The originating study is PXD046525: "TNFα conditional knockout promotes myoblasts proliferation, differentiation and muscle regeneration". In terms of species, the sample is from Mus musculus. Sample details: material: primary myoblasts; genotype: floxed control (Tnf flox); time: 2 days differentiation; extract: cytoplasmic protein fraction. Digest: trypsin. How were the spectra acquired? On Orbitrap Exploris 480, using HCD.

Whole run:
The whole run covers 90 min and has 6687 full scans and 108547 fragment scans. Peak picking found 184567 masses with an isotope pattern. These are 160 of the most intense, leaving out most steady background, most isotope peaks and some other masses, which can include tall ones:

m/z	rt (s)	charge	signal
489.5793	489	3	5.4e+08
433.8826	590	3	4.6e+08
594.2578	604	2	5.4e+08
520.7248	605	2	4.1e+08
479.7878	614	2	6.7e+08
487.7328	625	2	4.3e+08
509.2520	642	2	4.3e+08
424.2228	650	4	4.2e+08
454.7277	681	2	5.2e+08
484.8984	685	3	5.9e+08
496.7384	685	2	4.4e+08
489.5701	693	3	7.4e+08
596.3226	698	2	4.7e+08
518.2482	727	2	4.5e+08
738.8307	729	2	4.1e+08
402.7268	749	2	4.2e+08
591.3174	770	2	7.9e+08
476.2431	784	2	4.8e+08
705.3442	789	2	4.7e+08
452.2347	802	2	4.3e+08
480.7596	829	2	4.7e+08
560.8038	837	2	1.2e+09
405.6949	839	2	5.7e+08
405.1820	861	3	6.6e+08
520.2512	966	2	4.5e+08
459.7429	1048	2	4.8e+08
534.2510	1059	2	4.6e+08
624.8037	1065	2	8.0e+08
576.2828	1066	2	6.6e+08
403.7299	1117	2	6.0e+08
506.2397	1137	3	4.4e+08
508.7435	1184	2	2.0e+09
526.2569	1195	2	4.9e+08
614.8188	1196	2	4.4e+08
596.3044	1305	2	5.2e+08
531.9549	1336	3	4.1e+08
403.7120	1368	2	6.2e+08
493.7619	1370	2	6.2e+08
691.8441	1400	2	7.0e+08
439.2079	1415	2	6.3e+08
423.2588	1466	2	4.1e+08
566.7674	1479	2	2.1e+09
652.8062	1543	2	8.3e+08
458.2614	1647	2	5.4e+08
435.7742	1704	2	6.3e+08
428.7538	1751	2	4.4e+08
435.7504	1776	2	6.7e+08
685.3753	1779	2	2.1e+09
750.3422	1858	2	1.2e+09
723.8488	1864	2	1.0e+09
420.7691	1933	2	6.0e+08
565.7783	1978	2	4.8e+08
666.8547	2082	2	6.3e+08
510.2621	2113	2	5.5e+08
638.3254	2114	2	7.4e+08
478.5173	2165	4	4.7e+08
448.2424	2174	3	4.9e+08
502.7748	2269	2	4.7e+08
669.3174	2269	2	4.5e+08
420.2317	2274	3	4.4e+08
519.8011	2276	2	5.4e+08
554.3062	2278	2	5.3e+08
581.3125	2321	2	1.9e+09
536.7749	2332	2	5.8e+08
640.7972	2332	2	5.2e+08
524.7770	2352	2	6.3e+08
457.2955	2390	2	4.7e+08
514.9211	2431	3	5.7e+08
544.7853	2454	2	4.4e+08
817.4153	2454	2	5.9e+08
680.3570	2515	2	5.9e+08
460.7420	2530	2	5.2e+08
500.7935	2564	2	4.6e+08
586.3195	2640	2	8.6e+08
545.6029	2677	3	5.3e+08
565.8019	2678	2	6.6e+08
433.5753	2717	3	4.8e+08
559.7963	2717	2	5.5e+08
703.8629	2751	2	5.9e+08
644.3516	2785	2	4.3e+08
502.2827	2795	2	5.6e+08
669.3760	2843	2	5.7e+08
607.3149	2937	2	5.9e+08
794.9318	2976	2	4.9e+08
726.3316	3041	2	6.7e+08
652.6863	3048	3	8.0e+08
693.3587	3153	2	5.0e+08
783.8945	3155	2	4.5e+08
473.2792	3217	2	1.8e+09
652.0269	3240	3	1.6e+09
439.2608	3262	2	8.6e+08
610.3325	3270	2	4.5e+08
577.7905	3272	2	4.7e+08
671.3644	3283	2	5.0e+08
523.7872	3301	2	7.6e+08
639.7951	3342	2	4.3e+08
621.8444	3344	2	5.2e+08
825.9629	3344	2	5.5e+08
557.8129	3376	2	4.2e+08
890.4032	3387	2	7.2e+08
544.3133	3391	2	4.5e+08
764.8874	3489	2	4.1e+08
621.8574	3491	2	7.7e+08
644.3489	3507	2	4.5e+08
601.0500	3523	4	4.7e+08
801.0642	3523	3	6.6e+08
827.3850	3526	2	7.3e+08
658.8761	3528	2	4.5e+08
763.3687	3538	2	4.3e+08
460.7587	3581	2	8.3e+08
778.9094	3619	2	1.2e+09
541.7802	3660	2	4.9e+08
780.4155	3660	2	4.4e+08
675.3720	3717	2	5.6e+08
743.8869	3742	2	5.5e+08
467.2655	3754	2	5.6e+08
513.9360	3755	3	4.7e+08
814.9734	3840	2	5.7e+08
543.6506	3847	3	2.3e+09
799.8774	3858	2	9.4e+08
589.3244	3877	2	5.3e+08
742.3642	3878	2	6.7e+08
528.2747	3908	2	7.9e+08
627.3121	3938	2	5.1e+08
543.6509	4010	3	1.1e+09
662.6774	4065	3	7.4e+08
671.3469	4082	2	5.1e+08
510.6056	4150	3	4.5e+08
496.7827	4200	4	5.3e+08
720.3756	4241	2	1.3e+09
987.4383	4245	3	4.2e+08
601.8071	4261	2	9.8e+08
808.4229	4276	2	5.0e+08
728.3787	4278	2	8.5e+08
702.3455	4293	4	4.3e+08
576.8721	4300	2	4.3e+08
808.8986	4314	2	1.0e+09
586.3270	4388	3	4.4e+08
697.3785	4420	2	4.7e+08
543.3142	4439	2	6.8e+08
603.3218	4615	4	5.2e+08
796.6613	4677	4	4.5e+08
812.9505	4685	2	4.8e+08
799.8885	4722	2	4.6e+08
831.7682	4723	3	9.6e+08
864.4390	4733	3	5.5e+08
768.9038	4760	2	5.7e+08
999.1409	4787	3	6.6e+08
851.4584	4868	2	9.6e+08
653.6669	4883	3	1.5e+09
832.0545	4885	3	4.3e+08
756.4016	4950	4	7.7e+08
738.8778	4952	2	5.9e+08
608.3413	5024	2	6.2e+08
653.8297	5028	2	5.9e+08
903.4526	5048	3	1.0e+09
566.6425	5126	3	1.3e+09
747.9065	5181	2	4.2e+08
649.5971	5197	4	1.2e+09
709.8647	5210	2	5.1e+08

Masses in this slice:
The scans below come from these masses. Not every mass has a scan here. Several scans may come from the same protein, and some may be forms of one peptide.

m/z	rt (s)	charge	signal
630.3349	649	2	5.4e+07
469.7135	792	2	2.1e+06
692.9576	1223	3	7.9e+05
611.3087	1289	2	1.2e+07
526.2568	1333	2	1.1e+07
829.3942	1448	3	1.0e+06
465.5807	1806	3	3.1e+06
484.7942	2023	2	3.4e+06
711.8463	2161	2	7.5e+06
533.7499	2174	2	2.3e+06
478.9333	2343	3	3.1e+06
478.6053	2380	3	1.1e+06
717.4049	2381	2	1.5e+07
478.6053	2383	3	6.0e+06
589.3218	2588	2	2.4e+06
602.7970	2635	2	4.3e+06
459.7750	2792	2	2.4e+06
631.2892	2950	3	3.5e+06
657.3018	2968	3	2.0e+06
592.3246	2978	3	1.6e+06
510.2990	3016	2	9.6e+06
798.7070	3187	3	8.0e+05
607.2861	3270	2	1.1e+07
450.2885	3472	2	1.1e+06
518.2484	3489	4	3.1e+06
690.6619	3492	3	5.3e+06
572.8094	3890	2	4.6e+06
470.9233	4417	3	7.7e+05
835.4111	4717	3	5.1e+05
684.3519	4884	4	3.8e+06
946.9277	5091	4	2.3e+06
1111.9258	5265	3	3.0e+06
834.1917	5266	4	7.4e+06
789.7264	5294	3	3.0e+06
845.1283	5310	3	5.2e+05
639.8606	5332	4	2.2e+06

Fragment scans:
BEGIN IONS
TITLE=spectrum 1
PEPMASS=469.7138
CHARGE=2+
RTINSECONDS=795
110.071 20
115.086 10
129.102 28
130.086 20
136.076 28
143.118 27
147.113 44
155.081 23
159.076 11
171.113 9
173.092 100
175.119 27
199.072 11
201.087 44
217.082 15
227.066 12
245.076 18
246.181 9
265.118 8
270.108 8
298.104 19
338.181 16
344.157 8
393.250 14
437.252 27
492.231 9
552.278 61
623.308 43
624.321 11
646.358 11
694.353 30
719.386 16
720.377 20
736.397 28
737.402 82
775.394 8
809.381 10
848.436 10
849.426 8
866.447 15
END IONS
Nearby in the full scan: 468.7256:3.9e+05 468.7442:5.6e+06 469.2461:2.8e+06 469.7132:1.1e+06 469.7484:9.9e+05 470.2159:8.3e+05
Candidate peptides:
1. EDAADVYR: 99%
Protein: N-alpha-acetyltransferase 15, NatA auxiliary subunit (Naa15, Q80UM3)
Marked peaks: 175.119 (y1); 338.181 (y2); 437.252 (y3); 552.278 (y4); 623.308 (y5); 694.353 (y6); 809.381 (y7); 245.076 (b2); 227.066 (b2-H2O); 298.104 (b3-H2O); 217.082 (a2); 136.076 (imm Y)

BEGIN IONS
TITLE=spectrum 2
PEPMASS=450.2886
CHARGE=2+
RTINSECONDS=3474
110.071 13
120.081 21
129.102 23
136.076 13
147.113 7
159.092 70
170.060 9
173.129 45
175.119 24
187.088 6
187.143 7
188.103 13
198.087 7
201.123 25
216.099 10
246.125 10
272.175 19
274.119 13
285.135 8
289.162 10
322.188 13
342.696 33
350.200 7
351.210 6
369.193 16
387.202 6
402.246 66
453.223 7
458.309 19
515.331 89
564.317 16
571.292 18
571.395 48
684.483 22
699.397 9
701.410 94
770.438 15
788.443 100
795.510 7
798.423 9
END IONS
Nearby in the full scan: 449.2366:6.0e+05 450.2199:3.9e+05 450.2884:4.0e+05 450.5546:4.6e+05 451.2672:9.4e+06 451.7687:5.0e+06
Candidate peptides:
1. NTILALVR: 98%
Protein: Thioredoxin domain-containing protein 16 (Txndc16, Q7TN22)
Marked peaks: 175.119 (y1); 458.309 (y4); 571.395 (y5); 684.483 (y6); 216.099 (b2); 198.087 (b2-H2O); 188.103 (a2)

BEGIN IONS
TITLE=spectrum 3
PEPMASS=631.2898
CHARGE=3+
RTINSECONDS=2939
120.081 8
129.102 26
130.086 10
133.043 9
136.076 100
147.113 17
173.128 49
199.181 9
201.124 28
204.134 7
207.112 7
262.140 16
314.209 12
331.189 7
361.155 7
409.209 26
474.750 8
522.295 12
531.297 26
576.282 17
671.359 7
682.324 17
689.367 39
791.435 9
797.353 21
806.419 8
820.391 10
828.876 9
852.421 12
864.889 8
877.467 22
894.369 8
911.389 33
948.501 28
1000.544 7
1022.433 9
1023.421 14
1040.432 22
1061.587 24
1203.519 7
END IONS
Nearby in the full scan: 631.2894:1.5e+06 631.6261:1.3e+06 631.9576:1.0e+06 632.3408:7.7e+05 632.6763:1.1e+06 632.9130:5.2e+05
Candidate peptides:
1. SKLC[Carbamidomethyl]SLYENDC[Carbamidomethyl]IFDK: 98%
Protein: Serine/threonine-protein phosphatase 2A 55 kDa regulatory subunit B alpha isoform (Ppp2r2a, Q6P1F6) (or a close relative)
Marked peaks: 147.113 (y1); 262.140 (y2); 409.209 (y3); 522.295 (y4); 682.324 (y5); 797.353 (y6); 911.389 (y7); 1040.432 (y8); 576.282 (b5); 689.367 (b6); 852.421 (b7); 129.102 (y1-H2O); 130.086 (y1-NH3); 894.369 (y7-NH3); 1022.433 (y8-H2O); 1023.421 (y8-NH3); 671.359 (b6-H2O); 173.128 (internal SL-CO); 201.124 (internal SL); 361.155 (internal LC[Carbamidomethyl]S); 120.081 (imm F); 133.043 (imm C(cam)); 136.076 (imm Y)

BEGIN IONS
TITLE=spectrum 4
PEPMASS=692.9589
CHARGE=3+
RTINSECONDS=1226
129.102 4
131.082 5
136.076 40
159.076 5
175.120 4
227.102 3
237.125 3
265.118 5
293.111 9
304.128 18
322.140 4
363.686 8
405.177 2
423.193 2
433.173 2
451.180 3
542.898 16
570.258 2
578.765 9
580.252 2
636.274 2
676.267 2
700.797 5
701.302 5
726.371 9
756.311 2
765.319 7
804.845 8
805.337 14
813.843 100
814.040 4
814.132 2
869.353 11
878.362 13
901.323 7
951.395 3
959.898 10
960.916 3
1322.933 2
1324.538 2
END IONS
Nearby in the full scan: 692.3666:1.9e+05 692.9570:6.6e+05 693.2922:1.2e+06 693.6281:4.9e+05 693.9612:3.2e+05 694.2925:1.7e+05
Candidate peptides:
1. GTYEPEEDWEDHREER: 99%
Protein: Aquaporin-5 (Aqp5, Q9WTY4)
Marked peaks: 175.120 (y1); 726.371 (y5); 363.686 (y5^2); 578.765 (y8^2); 636.274 (y9^2); 700.797 (y10^2); 765.319 (y11^2); 813.843 (y12^2); 878.362 (y13^2); 959.898 (y14^2); 159.076 (b2); 322.140 (b3); 451.180 (b4); 756.311 (y11-H2O^2); 804.845 (y12-H2O^2); 805.337 (y12-NH3^2); 869.353 (y13-H2O^2); 951.395 (y14-NH3^2); 304.128 (b3-H2O); 433.173 (b4-H2O); 131.082 (a2); 227.102 (internal EP); 237.125 (internal TY-CO); 265.118 (internal TY); 293.111 (internal YE); 136.076 (imm Y); 701.302 (y10^2 iso1)

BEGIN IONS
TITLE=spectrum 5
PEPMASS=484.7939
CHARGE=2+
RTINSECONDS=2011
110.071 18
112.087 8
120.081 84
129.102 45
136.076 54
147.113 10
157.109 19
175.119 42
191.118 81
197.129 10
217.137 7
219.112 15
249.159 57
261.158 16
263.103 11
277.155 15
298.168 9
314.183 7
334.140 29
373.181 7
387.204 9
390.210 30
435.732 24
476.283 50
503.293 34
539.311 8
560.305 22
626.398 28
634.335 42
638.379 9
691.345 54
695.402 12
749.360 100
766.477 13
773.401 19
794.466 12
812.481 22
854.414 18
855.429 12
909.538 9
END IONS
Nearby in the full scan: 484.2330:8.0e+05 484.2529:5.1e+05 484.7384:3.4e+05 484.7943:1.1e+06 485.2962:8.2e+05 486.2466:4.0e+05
Candidate peptides:
1. RWPVVGVR: 99%
Protein: Glycerol-3-phosphate dehydrogenase, mitochondrial (Gpd2, Q64521)
Marked peaks: 175.119 (y1); 626.398 (y6); 812.481 (y7); 539.311 (b4); 638.379 (b5); 695.402 (b6); 794.466 (b7); 157.109 (y1-H2O); 314.183 (y3-NH3); 261.158 (b4-H2O^2); 766.477 (a7); 476.283 (prec-NH3^2); 112.087 (imm R-NH3)

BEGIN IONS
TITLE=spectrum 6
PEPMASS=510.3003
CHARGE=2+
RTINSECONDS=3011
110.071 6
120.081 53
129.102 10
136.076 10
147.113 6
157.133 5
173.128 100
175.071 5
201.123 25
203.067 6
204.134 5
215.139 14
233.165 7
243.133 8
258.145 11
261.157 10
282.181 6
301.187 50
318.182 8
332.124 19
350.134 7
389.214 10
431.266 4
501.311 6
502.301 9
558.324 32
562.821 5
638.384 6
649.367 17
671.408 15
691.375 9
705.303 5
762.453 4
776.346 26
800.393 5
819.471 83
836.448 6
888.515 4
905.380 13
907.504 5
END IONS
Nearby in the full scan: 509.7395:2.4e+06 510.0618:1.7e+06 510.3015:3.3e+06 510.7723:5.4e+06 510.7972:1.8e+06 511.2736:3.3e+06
Candidate peptides:
1. TVGLFLQGGK: 99%
Protein: Glycerol-3-phosphate dehydrogenase, mitochondrial (Gpd2, Q64521)
Marked peaks: 147.113 (y1); 204.134 (y2); 261.157 (y3); 389.214 (y4); 502.301 (y5); 649.367 (y6); 762.453 (y7); 819.471 (y8); 201.123 (b2); 258.145 (b3); 129.102 (y1-H2O); 173.128 (a2); 318.182 (internal GLF); 431.266 (internal GLFL); 120.081 (imm F)
Probably mixed in: DSFLGSIPGK [z=2] - 203.067 (b2); 301.187 (y3); 350.134 (b3); 558.324 (y6); 671.408 (y7)

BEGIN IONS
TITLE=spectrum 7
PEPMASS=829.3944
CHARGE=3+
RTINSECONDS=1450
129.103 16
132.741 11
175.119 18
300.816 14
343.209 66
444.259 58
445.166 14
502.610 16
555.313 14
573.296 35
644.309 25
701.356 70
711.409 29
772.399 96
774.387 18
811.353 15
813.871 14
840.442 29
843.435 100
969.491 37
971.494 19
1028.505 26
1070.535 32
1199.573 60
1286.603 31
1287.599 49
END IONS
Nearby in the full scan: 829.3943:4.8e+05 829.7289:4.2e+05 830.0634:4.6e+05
Candidate peptides:
1. KPSLEGVEETESN[Deamidated]GGQAAQETPAR: 90%
Protein: Unconventional myosin-IXb (Myo9b, Q9QY06)
Marked peaks: 175.119 (y1); 343.209 (y3); 444.259 (y4); 573.296 (y5); 701.356 (y6); 772.399 (y7); 843.435 (y8); 971.494 (y9); 1028.505 (y10); 1287.599 (y13); 644.309 (y13^2); 555.313 (b5); 711.409 (b7); 840.442 (b8); 969.491 (b9); 1070.535 (b10); 1199.573 (b11); 1286.603 (b12); 813.871 (b16-NH3^2)

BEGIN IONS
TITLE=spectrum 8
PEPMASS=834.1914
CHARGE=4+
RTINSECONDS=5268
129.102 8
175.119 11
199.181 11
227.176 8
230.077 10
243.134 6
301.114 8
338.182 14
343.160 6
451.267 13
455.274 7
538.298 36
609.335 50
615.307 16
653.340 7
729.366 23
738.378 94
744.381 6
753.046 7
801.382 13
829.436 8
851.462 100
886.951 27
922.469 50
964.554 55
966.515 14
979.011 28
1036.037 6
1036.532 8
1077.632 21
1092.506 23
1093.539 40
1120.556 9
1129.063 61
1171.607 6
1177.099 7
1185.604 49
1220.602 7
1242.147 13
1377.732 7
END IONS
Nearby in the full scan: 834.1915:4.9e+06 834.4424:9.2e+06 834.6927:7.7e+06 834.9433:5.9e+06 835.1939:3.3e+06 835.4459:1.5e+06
Candidate peptides:
1. RGQIC[Carbamidomethyl]WYQKPGIGLDAINDALLLEASIYR: 99%
Protein: Farnesyl pyrophosphate synthase (Fdps, Q920E5)
Marked peaks: 175.119 (y1); 338.182 (y2); 451.267 (y3); 538.298 (y4); 609.335 (y5); 738.378 (y6); 851.462 (y7); 964.554 (y8); 1077.632 (y9); 1377.732 (y12); 455.274 (b4); 615.307 (b5); 801.382 (b6); 1092.506 (b8); 1220.602 (b9); 744.381 (b12^2); 829.436 (b14^2); 886.951 (b15^2); 922.469 (b16^2); 979.011 (b17^2); 1036.037 (b18^2); 1093.539 (b19^2); 729.366 (b19^3); 1129.063 (b20^2); 753.046 (b20^3); 1185.604 (b21^2); 1242.147 (b22^2); 1120.556 (b20-NH3^2); 1177.099 (b21-NH3^2); 199.181 (internal LL-CO); 227.176 (internal LL); 230.077 (internal ND); 243.134 (internal LE); 301.114 (internal NDA); 343.160 (internal IND); 1036.532 (b18^2 iso1)

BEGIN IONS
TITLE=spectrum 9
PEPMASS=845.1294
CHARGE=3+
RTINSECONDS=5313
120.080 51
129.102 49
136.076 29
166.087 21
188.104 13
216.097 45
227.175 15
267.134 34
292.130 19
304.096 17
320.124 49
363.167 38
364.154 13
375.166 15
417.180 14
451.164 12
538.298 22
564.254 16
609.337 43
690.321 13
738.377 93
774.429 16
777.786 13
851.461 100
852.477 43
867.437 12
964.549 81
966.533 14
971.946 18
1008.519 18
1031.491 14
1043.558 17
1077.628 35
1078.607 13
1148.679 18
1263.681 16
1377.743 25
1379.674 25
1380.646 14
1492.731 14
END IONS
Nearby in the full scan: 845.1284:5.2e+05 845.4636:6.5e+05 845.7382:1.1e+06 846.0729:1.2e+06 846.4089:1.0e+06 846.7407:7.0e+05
Against scan 8, the neutral mass is about 800.37 Da lighter. Recurring here: that scan's y4, y5, y6, y7, y8, y9 and y12. Shifted by that mass: scan 8's b8 to 292.130 (b2 here).
Candidate peptides:
1. YQKPGIGLDAINDALLLEASIYR: 99%
Protein: Farnesyl pyrophosphate synthase (Fdps, Q920E5)
Marked peaks: 538.298 (y4); 609.337 (y5); 738.377 (y6); 851.461 (y7); 964.549 (y8); 1077.628 (y9); 1148.679 (y10); 1263.681 (y11); 1377.743 (y12); 292.130 (b2); 1043.558 (b10); 227.175 (internal LL); 136.076 (imm Y)

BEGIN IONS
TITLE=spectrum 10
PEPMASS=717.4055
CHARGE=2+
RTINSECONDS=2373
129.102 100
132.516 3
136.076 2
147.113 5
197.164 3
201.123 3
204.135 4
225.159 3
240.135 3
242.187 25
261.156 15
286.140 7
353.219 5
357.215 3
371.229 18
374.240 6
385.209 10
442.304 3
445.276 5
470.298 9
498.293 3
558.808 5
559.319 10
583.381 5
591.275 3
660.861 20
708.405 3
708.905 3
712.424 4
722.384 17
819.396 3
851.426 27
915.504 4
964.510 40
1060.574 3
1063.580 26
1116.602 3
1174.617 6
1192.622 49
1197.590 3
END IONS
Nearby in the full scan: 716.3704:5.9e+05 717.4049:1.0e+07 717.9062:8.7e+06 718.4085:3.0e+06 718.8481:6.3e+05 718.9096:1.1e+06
Candidate peptides:
1. LKEVLEYNALGGK: 99%
Protein: Farnesyl pyrophosphate synthase (Fdps, Q920E5)
Marked peaks: 147.113 (y1); 204.135 (y2); 261.156 (y3); 374.240 (y4); 445.276 (y5); 559.319 (y6); 722.384 (y7); 851.426 (y8); 964.510 (y9); 1063.580 (y10); 1192.622 (y11); 660.861 (y12^2); 242.187 (b2); 371.229 (b3); 470.298 (b4); 583.381 (b5); 712.424 (b6); 1060.574 (b9); 129.102 (y1-H2O); 357.215 (y4-NH3); 1174.617 (y11-H2O); 225.159 (b2-NH3); 353.219 (b3-H2O); 442.304 (a4); 708.405 (prec-H2O^2); 136.076 (imm Y); 708.905 (prec-H2O^2 iso1)

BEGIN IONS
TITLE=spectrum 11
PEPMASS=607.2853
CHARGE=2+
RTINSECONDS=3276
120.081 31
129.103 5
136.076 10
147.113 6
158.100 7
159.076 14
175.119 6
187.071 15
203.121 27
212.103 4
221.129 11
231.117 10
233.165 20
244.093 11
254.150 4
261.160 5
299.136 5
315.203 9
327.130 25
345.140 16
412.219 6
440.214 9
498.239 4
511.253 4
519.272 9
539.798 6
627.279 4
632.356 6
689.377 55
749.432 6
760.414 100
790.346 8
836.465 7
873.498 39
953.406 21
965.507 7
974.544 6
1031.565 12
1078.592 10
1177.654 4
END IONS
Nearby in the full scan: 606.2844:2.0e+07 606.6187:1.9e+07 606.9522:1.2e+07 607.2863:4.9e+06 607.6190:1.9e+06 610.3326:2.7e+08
Candidate peptides:
1. FLYYEMGYK: 99%
Protein: Glycerol-3-phosphate dehydrogenase, mitochondrial (Gpd2, Q64521)
Marked peaks: 147.113 (y1); 498.239 (y4); 627.279 (y5); 790.346 (y6); 953.406 (y7); 261.160 (b2); 129.103 (y1-H2O); 233.165 (a2); 120.081 (imm F); 136.076 (imm Y)
Probably mixed in: MVNPTTVLESPHSLPAK [z=3] - 231.117 (b2); 315.203 (y3); 749.432 (y7); 836.465 (y8); 965.507 (y9); 1078.592 (y10); 1177.654 (y11)

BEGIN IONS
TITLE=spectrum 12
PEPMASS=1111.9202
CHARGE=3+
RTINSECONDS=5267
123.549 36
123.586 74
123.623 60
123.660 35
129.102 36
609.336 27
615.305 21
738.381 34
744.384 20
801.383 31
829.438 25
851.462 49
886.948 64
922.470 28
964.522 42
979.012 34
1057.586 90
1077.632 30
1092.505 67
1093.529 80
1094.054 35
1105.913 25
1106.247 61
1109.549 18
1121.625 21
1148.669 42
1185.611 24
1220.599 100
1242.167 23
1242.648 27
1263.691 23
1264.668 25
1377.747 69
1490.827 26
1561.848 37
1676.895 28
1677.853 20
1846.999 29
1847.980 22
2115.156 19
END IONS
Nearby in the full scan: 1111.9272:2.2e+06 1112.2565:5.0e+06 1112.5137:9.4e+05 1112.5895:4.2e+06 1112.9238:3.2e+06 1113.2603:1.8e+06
The same neutral mass as scan 8, at another charge and at about the same time. Recurring here: scan 8's b16^2, b17^2, b21^2, y5, y6, y7, y9 and y12.
Candidate peptides:
1. RGQIC[Carbamidomethyl]WYQKPGIGLDAINDALLLEASIYR: 99%
Protein: Farnesyl pyrophosphate synthase (Fdps, Q920E5)
Marked peaks: 609.336 (y5); 738.381 (y6); 851.462 (y7); 1077.632 (y9); 1148.669 (y10); 1263.691 (y11); 1377.747 (y12); 1490.827 (y13); 1561.848 (y14); 1676.895 (y15); 1846.999 (y17); 1057.586 (y20^2); 1121.625 (y21^2); 615.305 (b5); 801.383 (b6); 1092.505 (b8); 1220.599 (b9); 744.384 (b12^2); 829.438 (b14^2); 886.948 (b15^2); 922.470 (b16^2); 979.012 (b17^2); 1185.611 (b21^2); 1105.913 (prec-H2O^3); 1106.247 (prec-NH3^3)

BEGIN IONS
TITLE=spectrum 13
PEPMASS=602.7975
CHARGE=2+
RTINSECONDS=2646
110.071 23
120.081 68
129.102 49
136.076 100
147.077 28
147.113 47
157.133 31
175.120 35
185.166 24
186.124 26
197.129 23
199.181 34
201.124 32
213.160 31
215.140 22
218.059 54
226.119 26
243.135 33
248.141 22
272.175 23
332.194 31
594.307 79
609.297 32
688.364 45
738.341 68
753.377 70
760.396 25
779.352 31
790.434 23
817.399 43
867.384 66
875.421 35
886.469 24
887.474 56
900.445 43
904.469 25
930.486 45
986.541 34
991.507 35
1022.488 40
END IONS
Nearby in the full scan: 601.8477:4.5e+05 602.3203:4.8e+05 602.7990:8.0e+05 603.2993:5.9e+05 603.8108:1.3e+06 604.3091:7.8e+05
Candidate peptides:
1. [Gln->pyro-Glu]-QILEENYGQK: 99%
Protein: Farnesyl pyrophosphate synthase (Fdps, Q920E5)
Marked peaks: 147.113 (y1); 332.194 (y3); 609.297 (y5); 738.341 (y6); 867.384 (y7); 129.102 (y1-H2O); 197.129 (a2); 136.076 (imm Y)

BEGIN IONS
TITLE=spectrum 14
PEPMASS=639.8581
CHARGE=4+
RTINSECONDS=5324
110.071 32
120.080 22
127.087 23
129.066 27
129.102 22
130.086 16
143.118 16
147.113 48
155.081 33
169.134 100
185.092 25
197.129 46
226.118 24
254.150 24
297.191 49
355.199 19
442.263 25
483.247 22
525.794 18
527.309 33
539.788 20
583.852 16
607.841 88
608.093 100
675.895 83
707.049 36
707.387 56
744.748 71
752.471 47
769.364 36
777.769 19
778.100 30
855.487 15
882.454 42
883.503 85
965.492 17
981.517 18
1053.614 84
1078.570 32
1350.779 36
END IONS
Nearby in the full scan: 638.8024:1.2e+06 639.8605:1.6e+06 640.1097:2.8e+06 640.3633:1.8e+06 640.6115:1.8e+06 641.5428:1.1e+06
Candidate peptides:
1. AGPVLSVSHGMGIPSIGIMLHELIK: 90%
Protein: Uridine phosphorylase 1 (Upp1, P52624)
Marked peaks: 147.113 (y1); 752.471 (y6); 883.503 (y7); 442.263 (y7^2); 1053.614 (y9); 527.309 (y9^2); 583.852 (y10^2); 1350.779 (y12); 675.895 (y12^2); 707.049 (y20^3); 744.748 (y21^3); 777.769 (y22^3); 607.841 (y23^4); 129.066 (b2); 226.118 (b3); 129.102 (y1-H2O); 130.086 (y1-NH3); 127.087 (internal GP-CO); 155.081 (internal GP); 169.134 (internal PV-CO); 185.092 (internal PS); 197.129 (internal PV); 254.150 (internal GPV); 355.199 (internal GIPS); 110.071 (imm H); 608.093 (y23^4 iso1); 707.387 (y20^3 iso1); 778.100 (y22^3 iso1)

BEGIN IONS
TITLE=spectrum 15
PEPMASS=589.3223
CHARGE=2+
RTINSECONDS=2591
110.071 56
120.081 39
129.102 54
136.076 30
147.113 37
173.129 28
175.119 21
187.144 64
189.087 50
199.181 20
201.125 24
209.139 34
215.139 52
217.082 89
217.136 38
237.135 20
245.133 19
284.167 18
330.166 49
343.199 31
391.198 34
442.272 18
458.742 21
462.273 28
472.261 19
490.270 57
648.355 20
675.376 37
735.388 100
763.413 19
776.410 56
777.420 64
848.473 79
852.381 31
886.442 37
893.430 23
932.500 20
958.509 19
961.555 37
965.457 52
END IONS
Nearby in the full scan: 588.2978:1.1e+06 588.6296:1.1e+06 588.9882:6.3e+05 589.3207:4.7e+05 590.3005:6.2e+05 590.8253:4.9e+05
Candidate peptides:
1. SEIISSISDVK: 99%
Protein: Serine/threonine-protein phosphatase 2A 55 kDa regulatory subunit B alpha isoform (Ppp2r2a, Q6P1F6) (or a close relative)
Marked peaks: 147.113 (y1); 648.355 (y6); 735.388 (y7); 848.473 (y8); 961.555 (y9); 217.082 (b2); 330.166 (b3); 129.102 (y1-H2O); 343.199 (y3-H2O); 189.087 (a2)

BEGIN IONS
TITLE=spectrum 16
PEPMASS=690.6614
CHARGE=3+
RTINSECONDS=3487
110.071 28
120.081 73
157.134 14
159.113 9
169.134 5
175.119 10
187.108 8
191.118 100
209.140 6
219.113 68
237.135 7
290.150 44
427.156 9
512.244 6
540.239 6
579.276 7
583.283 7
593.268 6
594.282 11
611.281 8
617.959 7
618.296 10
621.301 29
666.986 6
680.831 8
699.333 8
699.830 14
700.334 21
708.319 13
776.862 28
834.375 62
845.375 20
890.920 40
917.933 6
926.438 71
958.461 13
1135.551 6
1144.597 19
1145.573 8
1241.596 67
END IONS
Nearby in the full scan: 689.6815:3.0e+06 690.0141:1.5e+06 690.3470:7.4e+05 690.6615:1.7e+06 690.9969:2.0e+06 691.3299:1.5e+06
Candidate peptides:
1. AFAIDSSHPWLHEC[Carbamidomethyl]MIR: 99%
Protein: a variant or close relative of N-alpha-acetyltransferase 15, NatA auxiliary subunit (Naa15, Q80UM3)
Marked peaks: 175.119 (y1); 579.276 (y4); 708.319 (y5); 845.375 (y6); 958.461 (y7); 1241.596 (y9); 621.301 (y9^2); 776.862 (y12^2); 834.375 (y13^2); 890.920 (y14^2); 594.282 (y14^3); 617.959 (y15^3); 666.986 (y16^3); 219.113 (b2); 290.150 (b3); 926.438 (b9); 680.831 (y10-H2O^2); 191.118 (a2); 427.156 (internal DSSH); 110.071 (imm H); 120.081 (imm F); 618.296 (y15^3 iso1)

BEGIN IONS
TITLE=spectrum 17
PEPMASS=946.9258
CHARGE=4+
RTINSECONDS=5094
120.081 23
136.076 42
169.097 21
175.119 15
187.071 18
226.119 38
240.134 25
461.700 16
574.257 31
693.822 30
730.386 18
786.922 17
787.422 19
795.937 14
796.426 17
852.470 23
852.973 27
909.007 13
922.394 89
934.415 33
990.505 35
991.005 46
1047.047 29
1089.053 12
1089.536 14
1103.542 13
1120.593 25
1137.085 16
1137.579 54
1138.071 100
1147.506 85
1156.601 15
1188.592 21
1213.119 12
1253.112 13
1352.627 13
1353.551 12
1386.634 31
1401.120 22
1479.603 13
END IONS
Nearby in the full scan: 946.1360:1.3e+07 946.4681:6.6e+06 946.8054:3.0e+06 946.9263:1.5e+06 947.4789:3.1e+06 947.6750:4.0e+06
Candidate peptides:
1. DASSYLMMEHVSGALSDLSFGEAPAAPQPSMSSEER: 60%
2. another sequence or form: 40%
Protein: Glycogenin-1 (Gyg1, Q9R062), if the peptide is right
Marked peaks: 175.119 (y1); 922.394 (y8); 461.700 (y8^2); 1147.506 (y10); 574.257 (y10^2); 1386.634 (y13); 693.822 (y13^2); 187.071 (b2); 240.134 (internal APA); 120.081 (imm F); 136.076 (imm Y)

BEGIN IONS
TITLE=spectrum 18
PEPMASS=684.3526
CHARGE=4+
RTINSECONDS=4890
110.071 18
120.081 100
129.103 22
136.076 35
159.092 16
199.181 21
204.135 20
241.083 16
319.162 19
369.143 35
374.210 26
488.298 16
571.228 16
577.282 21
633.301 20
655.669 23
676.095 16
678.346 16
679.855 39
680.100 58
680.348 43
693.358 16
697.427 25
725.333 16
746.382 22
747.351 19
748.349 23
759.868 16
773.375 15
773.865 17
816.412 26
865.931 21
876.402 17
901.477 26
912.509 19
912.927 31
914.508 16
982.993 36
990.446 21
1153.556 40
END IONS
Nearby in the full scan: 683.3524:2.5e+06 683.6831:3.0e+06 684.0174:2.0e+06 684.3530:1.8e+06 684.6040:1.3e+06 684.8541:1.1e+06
Candidate peptides:
1. QEQLSAIYAVLDHLPEANHTSLER: 90%
Protein: Unconventional myosin-IXb (Myo9b, Q9QY06)
Marked peaks: 1153.556 (y10); 577.282 (y10^2); 759.868 (y13^2); 816.412 (y14^2); 865.931 (y15^2); 901.477 (y16^2); 982.993 (y17^2); 655.669 (y17^3); 693.358 (y18^3); 773.375 (b21^3); 241.083 (b2-NH3); 369.143 (b3-NH3); 679.855 (prec-H2O^4); 680.100 (prec-NH3^4); 110.071 (imm H); 136.076 (imm Y); 680.348 (prec-NH3^4 iso1)

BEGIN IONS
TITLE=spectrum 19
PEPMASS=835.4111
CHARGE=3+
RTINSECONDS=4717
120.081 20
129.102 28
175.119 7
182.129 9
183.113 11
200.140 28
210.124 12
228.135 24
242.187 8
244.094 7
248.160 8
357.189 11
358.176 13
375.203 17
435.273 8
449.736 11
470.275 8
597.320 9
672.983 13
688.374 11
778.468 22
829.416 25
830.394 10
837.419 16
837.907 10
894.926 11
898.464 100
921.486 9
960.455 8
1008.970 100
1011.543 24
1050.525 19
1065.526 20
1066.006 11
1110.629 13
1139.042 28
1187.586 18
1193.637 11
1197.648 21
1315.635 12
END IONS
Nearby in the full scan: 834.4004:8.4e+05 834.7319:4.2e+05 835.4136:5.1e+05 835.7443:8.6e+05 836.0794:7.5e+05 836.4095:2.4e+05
Candidate peptides:
1. QVFLPMDVC[Carbamidomethyl]VQHGVSQEDFLR: 99%
Protein: NADH dehydrogenase (ubiquinone) complex I, assembly factor 6 (Ndufaf6, A2AIL4)
Marked peaks: 175.119 (y1); 435.273 (y3); 1050.525 (y9); 1187.586 (y10); 1315.635 (y11); 837.419 (y14^2); 894.926 (y15^2); 960.455 (y16^2); 1008.970 (y17^2); 1065.526 (y18^2); 1139.042 (y19^2); 228.135 (b2); 375.203 (b3); 210.124 (b2-H2O); 357.189 (b3-H2O); 358.176 (b3-NH3); 470.275 (b4-H2O); 200.140 (a2); 829.416 (prec-H2O^3); 120.081 (imm F)

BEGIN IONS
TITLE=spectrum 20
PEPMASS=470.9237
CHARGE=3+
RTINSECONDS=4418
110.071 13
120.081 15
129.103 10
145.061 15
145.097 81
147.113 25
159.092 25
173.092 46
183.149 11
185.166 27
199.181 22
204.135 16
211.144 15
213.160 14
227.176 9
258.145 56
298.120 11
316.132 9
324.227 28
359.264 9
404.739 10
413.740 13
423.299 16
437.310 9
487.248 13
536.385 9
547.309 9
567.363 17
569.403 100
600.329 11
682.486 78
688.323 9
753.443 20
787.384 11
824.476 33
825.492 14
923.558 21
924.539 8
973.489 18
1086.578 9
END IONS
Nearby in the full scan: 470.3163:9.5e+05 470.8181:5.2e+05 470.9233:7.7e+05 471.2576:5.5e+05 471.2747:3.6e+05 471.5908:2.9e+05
Candidate peptides:
1. TAEWVAWHLLGK: 99%
Protein: Thioredoxin domain-containing protein 16 (Txndc16, Q7TN22)
Marked peaks: 147.113 (y1); 204.135 (y2); 567.363 (y5); 753.443 (y6); 824.476 (y7); 173.092 (b2); 129.103 (y1-H2O); 145.097 (a2); 110.071 (imm H); 159.092 (imm W)

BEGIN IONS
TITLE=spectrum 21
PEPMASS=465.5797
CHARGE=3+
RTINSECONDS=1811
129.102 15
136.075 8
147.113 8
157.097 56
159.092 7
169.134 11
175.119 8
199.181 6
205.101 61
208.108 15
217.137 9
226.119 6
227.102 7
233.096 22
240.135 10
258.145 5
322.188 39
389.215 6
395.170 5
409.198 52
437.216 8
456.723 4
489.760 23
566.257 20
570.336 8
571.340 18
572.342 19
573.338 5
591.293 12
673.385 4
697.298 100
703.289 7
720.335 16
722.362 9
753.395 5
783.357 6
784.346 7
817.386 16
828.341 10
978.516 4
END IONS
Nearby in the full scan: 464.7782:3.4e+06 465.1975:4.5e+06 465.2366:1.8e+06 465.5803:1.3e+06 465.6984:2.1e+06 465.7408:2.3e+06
Candidate peptides:
1. LMTAPQGHVDLGR: 35%
2. another sequence or form: 65%
Protein: Farnesyl pyrophosphate synthase (Fdps, Q920E5), if the peptide is right
Marked peaks: 175.119 (y1); 753.395 (y7); 978.516 (y9); 489.760 (y9^2); 217.137 (a2)

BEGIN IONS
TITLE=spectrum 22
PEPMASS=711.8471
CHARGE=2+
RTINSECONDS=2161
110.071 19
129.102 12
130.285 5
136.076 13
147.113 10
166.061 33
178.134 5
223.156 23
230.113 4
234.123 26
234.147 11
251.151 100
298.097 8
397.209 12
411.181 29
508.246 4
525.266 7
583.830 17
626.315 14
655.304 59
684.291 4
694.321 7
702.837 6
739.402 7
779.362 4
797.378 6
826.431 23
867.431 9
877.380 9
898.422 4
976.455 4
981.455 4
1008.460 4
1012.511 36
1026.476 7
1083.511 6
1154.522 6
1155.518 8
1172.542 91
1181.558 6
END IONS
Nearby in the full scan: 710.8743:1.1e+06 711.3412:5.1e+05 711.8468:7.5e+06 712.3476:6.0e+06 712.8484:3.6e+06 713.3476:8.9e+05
Candidate peptides:
1. LHC[Carbamidomethyl]WSLTQYSK: 99%
Protein: Glycogenin-1 (Gyg1, Q9R062)
Marked peaks: 147.113 (y1); 234.147 (y2); 397.209 (y3); 525.266 (y4); 626.315 (y5); 739.402 (y6); 826.431 (y7); 1012.511 (y8); 1172.542 (y9); 655.304 (y10^2); 251.151 (b2); 411.181 (b3); 684.291 (b5); 797.378 (b6); 898.422 (b7); 1026.476 (b8); 129.102 (y1-H2O); 508.246 (y4-NH3); 1154.522 (y9-H2O); 1155.518 (y9-NH3); 779.362 (b6-H2O); 223.156 (a2); 702.837 (prec-H2O^2); 230.113 (internal TQ); 298.097 (internal HC[Carbamidomethyl]); 110.071 (imm H); 136.076 (imm Y)

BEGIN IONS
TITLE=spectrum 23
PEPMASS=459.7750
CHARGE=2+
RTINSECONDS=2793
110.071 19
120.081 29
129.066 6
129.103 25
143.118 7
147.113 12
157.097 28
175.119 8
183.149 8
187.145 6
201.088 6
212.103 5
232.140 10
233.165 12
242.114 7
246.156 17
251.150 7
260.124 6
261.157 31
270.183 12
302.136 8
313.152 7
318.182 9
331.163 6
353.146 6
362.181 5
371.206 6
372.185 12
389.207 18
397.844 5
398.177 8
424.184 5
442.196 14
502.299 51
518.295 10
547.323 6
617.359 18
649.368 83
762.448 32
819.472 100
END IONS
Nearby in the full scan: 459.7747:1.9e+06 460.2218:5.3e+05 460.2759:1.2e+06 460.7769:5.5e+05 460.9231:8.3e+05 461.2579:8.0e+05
Compared with scan 6, this peptide measures about 101.05 Da lighter. Shared peaks include scan 6's y1, y3, y5, y6, y7 and y8. Shifted by that mass: that scan's b3 to 157.097 (b2 here).
Candidate peptides:
1. VGLFLQGGK: 99%
Protein: Glycerol-3-phosphate dehydrogenase, mitochondrial (Gpd2, Q64521)
Marked peaks: 147.113 (y1); 261.157 (y3); 502.299 (y5); 649.368 (y6); 762.448 (y7); 819.472 (y8); 157.097 (b2); 270.183 (b3); 371.206 (y4-H2O); 372.185 (y4-NH3); 129.103 (a2); 318.182 (internal GLF); 120.081 (imm F)

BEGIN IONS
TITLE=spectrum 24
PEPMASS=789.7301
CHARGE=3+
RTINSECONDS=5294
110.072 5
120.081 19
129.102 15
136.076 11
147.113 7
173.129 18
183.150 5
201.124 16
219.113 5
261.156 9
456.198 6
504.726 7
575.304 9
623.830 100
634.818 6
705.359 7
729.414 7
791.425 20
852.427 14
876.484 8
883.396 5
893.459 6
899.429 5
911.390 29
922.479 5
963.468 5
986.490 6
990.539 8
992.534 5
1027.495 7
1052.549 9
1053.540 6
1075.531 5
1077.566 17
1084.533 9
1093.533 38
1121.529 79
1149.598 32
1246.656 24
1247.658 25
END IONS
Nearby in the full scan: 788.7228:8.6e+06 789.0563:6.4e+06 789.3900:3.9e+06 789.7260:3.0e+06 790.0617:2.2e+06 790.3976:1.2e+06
Candidate peptides:
1. SLIEQC[Carbamidomethyl]SAPLPPSIFMELANK with a sodium ion in place of a proton (+21.982 Da); the site is not settled: 90%
Protein: Farnesyl pyrophosphate synthase (Fdps, Q920E5)
Marked peaks: 147.113 (y1); 261.156 (y2); 705.359 (y6); 852.427 (y7); 1052.549 (y9); 1149.598 (y10); 575.304 (y10^2); 1246.656 (y11); 623.830 (y11^2); 1027.495 (y18^2); 201.124 (b2); 911.390 (b8); 1121.529 (b10); 129.102 (y1-H2O); 173.129 (a2); 883.396 (a8); 1093.533 (a10); 120.081 (imm F); 1247.658 (y11 iso1)

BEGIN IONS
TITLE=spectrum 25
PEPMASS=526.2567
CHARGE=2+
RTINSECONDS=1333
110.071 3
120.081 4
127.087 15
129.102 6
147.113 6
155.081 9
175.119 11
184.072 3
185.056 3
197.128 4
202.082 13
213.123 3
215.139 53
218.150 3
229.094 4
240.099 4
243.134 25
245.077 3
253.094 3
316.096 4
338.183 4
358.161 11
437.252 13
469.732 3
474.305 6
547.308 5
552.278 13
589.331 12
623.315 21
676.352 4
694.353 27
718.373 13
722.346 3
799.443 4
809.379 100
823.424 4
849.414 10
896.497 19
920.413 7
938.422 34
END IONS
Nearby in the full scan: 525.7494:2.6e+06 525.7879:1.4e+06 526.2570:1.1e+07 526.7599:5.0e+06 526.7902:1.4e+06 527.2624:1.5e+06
Against scan 1, the neutral mass is about 113.09 Da heavier. Shared peaks include that scan's y1, y2, y3, y4, y5, y6 and y7. Shifted by that mass: scan 1's b2 to 358.161 (b3 here).
Candidate peptides:
1. LEDAADVYR: 99%
Protein: N-alpha-acetyltransferase 15, NatA auxiliary subunit (Naa15, Q80UM3)
Marked peaks: 175.119 (y1); 338.183 (y2); 437.252 (y3); 552.278 (y4); 623.315 (y5); 694.353 (y6); 809.379 (y7); 938.422 (y8); 243.134 (b2); 358.161 (b3); 920.413 (y8-H2O); 215.139 (a2); 245.077 (internal ED)

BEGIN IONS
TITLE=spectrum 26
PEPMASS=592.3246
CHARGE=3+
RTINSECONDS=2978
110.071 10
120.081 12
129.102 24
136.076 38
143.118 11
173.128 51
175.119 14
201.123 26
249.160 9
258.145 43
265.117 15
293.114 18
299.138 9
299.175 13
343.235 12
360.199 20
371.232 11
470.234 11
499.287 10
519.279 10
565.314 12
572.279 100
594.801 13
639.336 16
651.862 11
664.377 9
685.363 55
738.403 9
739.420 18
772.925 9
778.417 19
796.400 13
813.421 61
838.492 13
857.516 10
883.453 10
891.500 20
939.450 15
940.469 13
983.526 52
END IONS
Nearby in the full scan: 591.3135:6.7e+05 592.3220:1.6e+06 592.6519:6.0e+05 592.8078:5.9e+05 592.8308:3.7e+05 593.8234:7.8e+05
Candidate peptides:
1. ETLEVEHVVGSGILHR: 90%
Protein: 2-oxoglutarate and iron-dependent oxygenase domain-containing protein 2 (Ogfod2, Q9CQ04)
Marked peaks: 175.119 (y1); 739.420 (y7); 838.492 (y8); 651.862 (y12^2); 772.925 (y14^2); 664.377 (y6-H2O); 110.071 (imm H)

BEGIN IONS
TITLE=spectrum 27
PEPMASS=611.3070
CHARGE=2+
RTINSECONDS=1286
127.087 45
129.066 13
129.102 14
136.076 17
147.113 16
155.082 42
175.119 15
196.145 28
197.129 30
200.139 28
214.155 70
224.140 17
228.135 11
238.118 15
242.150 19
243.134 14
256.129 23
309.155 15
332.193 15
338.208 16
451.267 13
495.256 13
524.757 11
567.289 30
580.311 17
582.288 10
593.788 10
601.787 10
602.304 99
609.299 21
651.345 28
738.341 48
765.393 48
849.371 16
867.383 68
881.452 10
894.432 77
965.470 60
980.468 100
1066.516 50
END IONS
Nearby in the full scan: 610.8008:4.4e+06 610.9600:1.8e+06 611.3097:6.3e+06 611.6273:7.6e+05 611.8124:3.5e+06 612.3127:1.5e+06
Relative to scan 13, this peptide measures about 17.02 Da heavier. Shared peaks include that scan's y1, y3, y5, y6 and y7.
Candidate peptides:
1. QILEENYGQK: 90%
Protein: Farnesyl pyrophosphate synthase (Fdps, Q920E5)
Marked peaks: 147.113 (y1); 332.193 (y3); 495.256 (y4); 609.299 (y5); 738.341 (y6); 867.383 (y7); 980.468 (y8); 242.150 (b2); 129.102 (y1-H2O); 849.371 (y7-H2O); 224.140 (b2-H2O); 338.208 (b3-NH3); 214.155 (a2); 602.304 (prec-H2O^2); 243.134 (internal LE); 136.076 (imm Y)

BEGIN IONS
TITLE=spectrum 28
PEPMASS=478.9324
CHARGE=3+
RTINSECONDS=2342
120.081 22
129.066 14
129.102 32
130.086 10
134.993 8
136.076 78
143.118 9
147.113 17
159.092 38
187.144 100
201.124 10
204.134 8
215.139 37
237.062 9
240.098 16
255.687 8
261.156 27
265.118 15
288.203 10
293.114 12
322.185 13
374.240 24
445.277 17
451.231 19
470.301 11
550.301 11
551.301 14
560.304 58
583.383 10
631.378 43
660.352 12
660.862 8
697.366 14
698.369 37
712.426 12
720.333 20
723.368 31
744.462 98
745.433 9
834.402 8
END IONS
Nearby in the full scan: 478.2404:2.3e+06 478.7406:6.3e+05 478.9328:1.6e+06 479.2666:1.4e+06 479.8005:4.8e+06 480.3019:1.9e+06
Compared with scan 10, this peptide measures about 0.98 Da heavier. Shared peaks include scan 10's b4, b5, b6, y1, y2, y3, y4 and y5. Moved by the same mass: scan 10's y6 to 560.304, y7 to 723.368.
Candidate peptides:
1. LKEVLEYN[Deamidated]ALGGK: 99%
Protein: Farnesyl pyrophosphate synthase (Fdps, Q920E5)
Marked peaks: 147.113 (y1); 204.134 (y2); 261.156 (y3); 374.240 (y4); 445.277 (y5); 560.304 (y6); 723.368 (y7); 470.301 (b4); 583.383 (b5); 712.426 (b6); 129.102 (y1-H2O); 130.086 (y1-NH3); 834.402 (y8-H2O); 136.076 (imm Y)

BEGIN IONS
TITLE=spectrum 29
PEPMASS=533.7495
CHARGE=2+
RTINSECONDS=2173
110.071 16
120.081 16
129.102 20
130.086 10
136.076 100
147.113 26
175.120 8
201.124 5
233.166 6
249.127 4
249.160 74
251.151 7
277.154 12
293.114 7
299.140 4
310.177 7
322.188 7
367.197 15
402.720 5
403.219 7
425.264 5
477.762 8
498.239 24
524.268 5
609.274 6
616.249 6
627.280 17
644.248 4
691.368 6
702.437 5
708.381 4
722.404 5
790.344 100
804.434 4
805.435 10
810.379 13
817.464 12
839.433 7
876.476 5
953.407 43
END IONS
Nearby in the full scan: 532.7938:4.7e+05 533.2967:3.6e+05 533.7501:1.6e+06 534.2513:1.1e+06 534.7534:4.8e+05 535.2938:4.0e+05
Relative to scan 11, the neutral mass is about 147.07 Da lighter. The peaks in common include that scan's y1, y4, y5, y6 and y7.
Candidate peptides:
1. LYYEMGYK: 99%
Protein: Glycerol-3-phosphate dehydrogenase, mitochondrial (Gpd2, Q64521)
Marked peaks: 147.113 (y1); 310.177 (y2); 367.197 (y3); 498.239 (y4); 627.280 (y5); 790.344 (y6); 953.407 (y7); 277.154 (b2); 129.102 (y1-H2O); 130.086 (y1-NH3); 609.274 (y5-H2O); 249.160 (a2); 293.114 (internal YE); 136.076 (imm Y)

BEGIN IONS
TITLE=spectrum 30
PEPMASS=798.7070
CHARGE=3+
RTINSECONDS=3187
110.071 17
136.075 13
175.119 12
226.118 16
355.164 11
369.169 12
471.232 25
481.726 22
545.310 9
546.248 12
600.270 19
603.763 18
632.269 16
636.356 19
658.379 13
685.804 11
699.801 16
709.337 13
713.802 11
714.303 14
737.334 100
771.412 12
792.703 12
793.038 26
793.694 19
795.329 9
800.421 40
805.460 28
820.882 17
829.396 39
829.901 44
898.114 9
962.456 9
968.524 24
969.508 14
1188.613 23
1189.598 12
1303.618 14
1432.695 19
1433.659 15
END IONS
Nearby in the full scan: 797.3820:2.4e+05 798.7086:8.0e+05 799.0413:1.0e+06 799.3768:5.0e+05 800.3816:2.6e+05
Candidate peptides:
1. RAQDEHPQEDGYYFLLQER: 99%
Protein: Unconventional myosin-IXb (Myo9b, Q9QY06)
Marked peaks: 175.119 (y1); 545.310 (y4); 658.379 (y5); 805.460 (y6); 968.524 (y7); 1188.613 (y9); 1303.618 (y10); 1432.695 (y11); 829.396 (y13^2); 471.232 (b4); 600.270 (b5); 737.334 (b6); 369.169 (b6^2); 962.456 (b8); 481.726 (b8^2); 546.248 (b9^2); 603.763 (b10^2); 632.269 (b11^2); 713.802 (b12^2); 795.329 (b13^2); 820.882 (y13-NH3^2); 709.337 (a6); 792.703 (prec-H2O^3); 793.038 (prec-NH3^3); 226.118 (internal PQ); 355.164 (internal PQE); 110.071 (imm H); 136.075 (imm Y); 714.303 (b12^2 iso1); 829.901 (y13^2 iso1)

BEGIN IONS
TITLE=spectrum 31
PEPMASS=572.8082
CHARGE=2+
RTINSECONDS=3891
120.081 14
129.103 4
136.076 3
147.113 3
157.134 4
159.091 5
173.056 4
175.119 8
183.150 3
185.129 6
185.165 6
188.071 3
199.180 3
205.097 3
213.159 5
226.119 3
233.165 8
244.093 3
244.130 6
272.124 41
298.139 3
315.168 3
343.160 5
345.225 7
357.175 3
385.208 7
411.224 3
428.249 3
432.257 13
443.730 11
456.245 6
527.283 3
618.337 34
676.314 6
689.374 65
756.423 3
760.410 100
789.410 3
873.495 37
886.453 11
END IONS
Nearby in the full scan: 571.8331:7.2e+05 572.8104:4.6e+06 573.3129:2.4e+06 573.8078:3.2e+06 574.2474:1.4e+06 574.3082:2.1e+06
Candidate peptides:
1. GDVLAAWSGIR: 99%
Protein: Glycerol-3-phosphate dehydrogenase, mitochondrial (Gpd2, Q64521)
Marked peaks: 175.119 (y1); 345.225 (y3); 432.257 (y4); 618.337 (y5); 689.374 (y6); 760.410 (y7); 873.495 (y8); 173.056 (b2); 272.124 (b3); 385.208 (b4); 456.245 (b5); 527.283 (b6); 428.249 (y8-H2O^2); 244.130 (a3); 157.134 (internal LA-CO); 185.129 (internal LA); 185.165 (internal VL-CO); 213.159 (internal VL); 159.091 (imm W)

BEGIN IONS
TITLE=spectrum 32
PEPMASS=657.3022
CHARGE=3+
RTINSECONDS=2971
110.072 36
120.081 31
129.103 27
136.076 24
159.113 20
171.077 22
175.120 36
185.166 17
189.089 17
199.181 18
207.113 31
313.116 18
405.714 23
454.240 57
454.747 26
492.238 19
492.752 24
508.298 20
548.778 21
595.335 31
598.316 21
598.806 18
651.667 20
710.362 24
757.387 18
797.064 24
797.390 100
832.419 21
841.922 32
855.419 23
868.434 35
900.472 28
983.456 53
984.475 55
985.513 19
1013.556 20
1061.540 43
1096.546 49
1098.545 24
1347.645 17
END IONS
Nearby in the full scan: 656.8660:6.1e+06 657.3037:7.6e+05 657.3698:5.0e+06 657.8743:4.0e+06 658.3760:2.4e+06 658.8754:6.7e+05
Candidate peptides:
1. ESGGEEWVLDASDSPVHR: 99%
Protein: Unconventional myosin-IXb (Myo9b, Q9QY06)
Marked peaks: 175.120 (y1); 508.298 (y4); 595.335 (y5); 710.362 (y6); 797.390 (y7); 868.434 (y8); 983.456 (y9); 492.238 (y9^2); 1096.546 (y10); 548.778 (y10^2); 598.316 (y11^2); 313.116 (b4-H2O); 189.089 (a2); 110.072 (imm H)

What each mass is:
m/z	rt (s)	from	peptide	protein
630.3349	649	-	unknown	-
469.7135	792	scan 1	EDAADVYR	Naa15
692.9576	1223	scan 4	GTYEPEEDWEDHREER	Aqp5
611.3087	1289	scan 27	QILEENYGQK	Fdps
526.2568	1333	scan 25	LEDAADVYR	Naa15
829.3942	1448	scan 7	KPSLEGVEETESN[Deamidated]GGQAAQETPAR	Myo9b
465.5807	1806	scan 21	LMTAPQGHVDLGR (only a guess)	Fdps, if the peptide is right
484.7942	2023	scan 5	RWPVVGVR	Gpd2
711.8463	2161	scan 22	LHC[Carbamidomethyl]WSLTQYSK	Gyg1
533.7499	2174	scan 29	LYYEMGYK	Gpd2
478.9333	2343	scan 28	LKEVLEYN[Deamidated]ALGGK	Fdps
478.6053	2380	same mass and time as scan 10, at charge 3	LKEVLEYNALGGK	Fdps
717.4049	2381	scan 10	LKEVLEYNALGGK	Fdps
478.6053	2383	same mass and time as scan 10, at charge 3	LKEVLEYNALGGK	Fdps
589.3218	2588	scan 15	SEIISSISDVK	Ppp2r2a (or a close relative)
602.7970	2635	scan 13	[Gln->pyro-Glu]-QILEENYGQK	Fdps
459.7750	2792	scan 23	VGLFLQGGK	Gpd2
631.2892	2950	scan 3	SKLC[Carbamidomethyl]SLYENDC[Carbamidomethyl]IFDK	Ppp2r2a (or a close relative)
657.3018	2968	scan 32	ESGGEEWVLDASDSPVHR	Myo9b
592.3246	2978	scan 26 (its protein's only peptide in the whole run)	ETLEVEHVVGSGILHR	Ogfod2 (rests on one peptide)
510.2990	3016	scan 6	TVGLFLQGGK	Gpd2
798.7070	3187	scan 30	RAQDEHPQEDGYYFLLQER	Myo9b
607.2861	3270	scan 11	FLYYEMGYK	Gpd2
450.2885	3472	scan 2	NTILALVR	Txndc16
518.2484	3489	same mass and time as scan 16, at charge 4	AFAIDSSHPWLHEC[Carbamidomethyl]MIR	a variant or close relative of Naa15
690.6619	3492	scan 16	AFAIDSSHPWLHEC[Carbamidomethyl]MIR	a variant or close relative of Naa15
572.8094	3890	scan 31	GDVLAAWSGIR	Gpd2
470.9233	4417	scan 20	TAEWVAWHLLGK	Txndc16
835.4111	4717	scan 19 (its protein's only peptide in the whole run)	QVFLPMDVC[Carbamidomethyl]VQHGVSQEDFLR	Ndufaf6 (rests on one peptide)
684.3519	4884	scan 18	QEQLSAIYAVLDHLPEANHTSLER	Myo9b
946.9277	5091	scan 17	DASSYLMMEHVSGALSDLSFGEAPAAPQPSMSSEER (uncertain)	Gyg1, if the peptide is right
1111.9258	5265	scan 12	RGQIC[Carbamidomethyl]WYQKPGIGLDAINDALLLEASIYR	Fdps
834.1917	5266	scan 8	RGQIC[Carbamidomethyl]WYQKPGIGLDAINDALLLEASIYR	Fdps
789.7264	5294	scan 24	SLIEQC[Carbamidomethyl]SAPLPPSIFMELANK with a sodium ion in place of a proton (+21.982 Da); the site is not settled	Fdps
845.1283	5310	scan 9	YQKPGIGLDAINDALLLEASIYR	Fdps
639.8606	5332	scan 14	AGPVLSVSHGMGIPSIGIMLHELIK	Upp1

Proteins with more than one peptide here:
- Scans 1, 16 and 25: 3 peptides of N-alpha-acetyltransferase 15, NatA auxiliary subunit (Naa15, Q80UM3) or of its close relatives.
- Scans 2 and 20: 2 peptides of Thioredoxin domain-containing protein 16 (Txndc16, Q7TN22). These scans cover residues 290-301 and 648-655 of its 820 residues.
- Scans 3 and 15: 2 peptides of Serine/threonine-protein phosphatase 2A 55 kDa regulatory subunit B alpha isoform (Ppp2r2a, Q6P1F6). These scans cover residues 282-292 and 331-345 of its 447 residues. Each could also come from a close relative.
- Scans 5, 6, 11, 23, 29 and 31: 6 peptides of Glycerol-3-phosphate dehydrogenase, mitochondrial (Gpd2, Q64521). These scans cover residues 392-402, 464-473, 518-525 and 598-606 of its 727 residues.
- Scans 7, 18, 30 and 32: 4 peptides of Unconventional myosin-IXb (Myo9b, Q9QY06). These scans cover residues 70-87, 94-112, 1394-1417 and 1759-1782 of its 2114 residues.
- Scans 8, 9, 10, 12, 13, 24, 27 and 28: 5 peptides of Farnesyl pyrophosphate synthase (Fdps, Q920E5). These scans cover residues 45-57, 113-141, 284-293 and 327-347 of its 353 residues. Scan 21 may belong here too.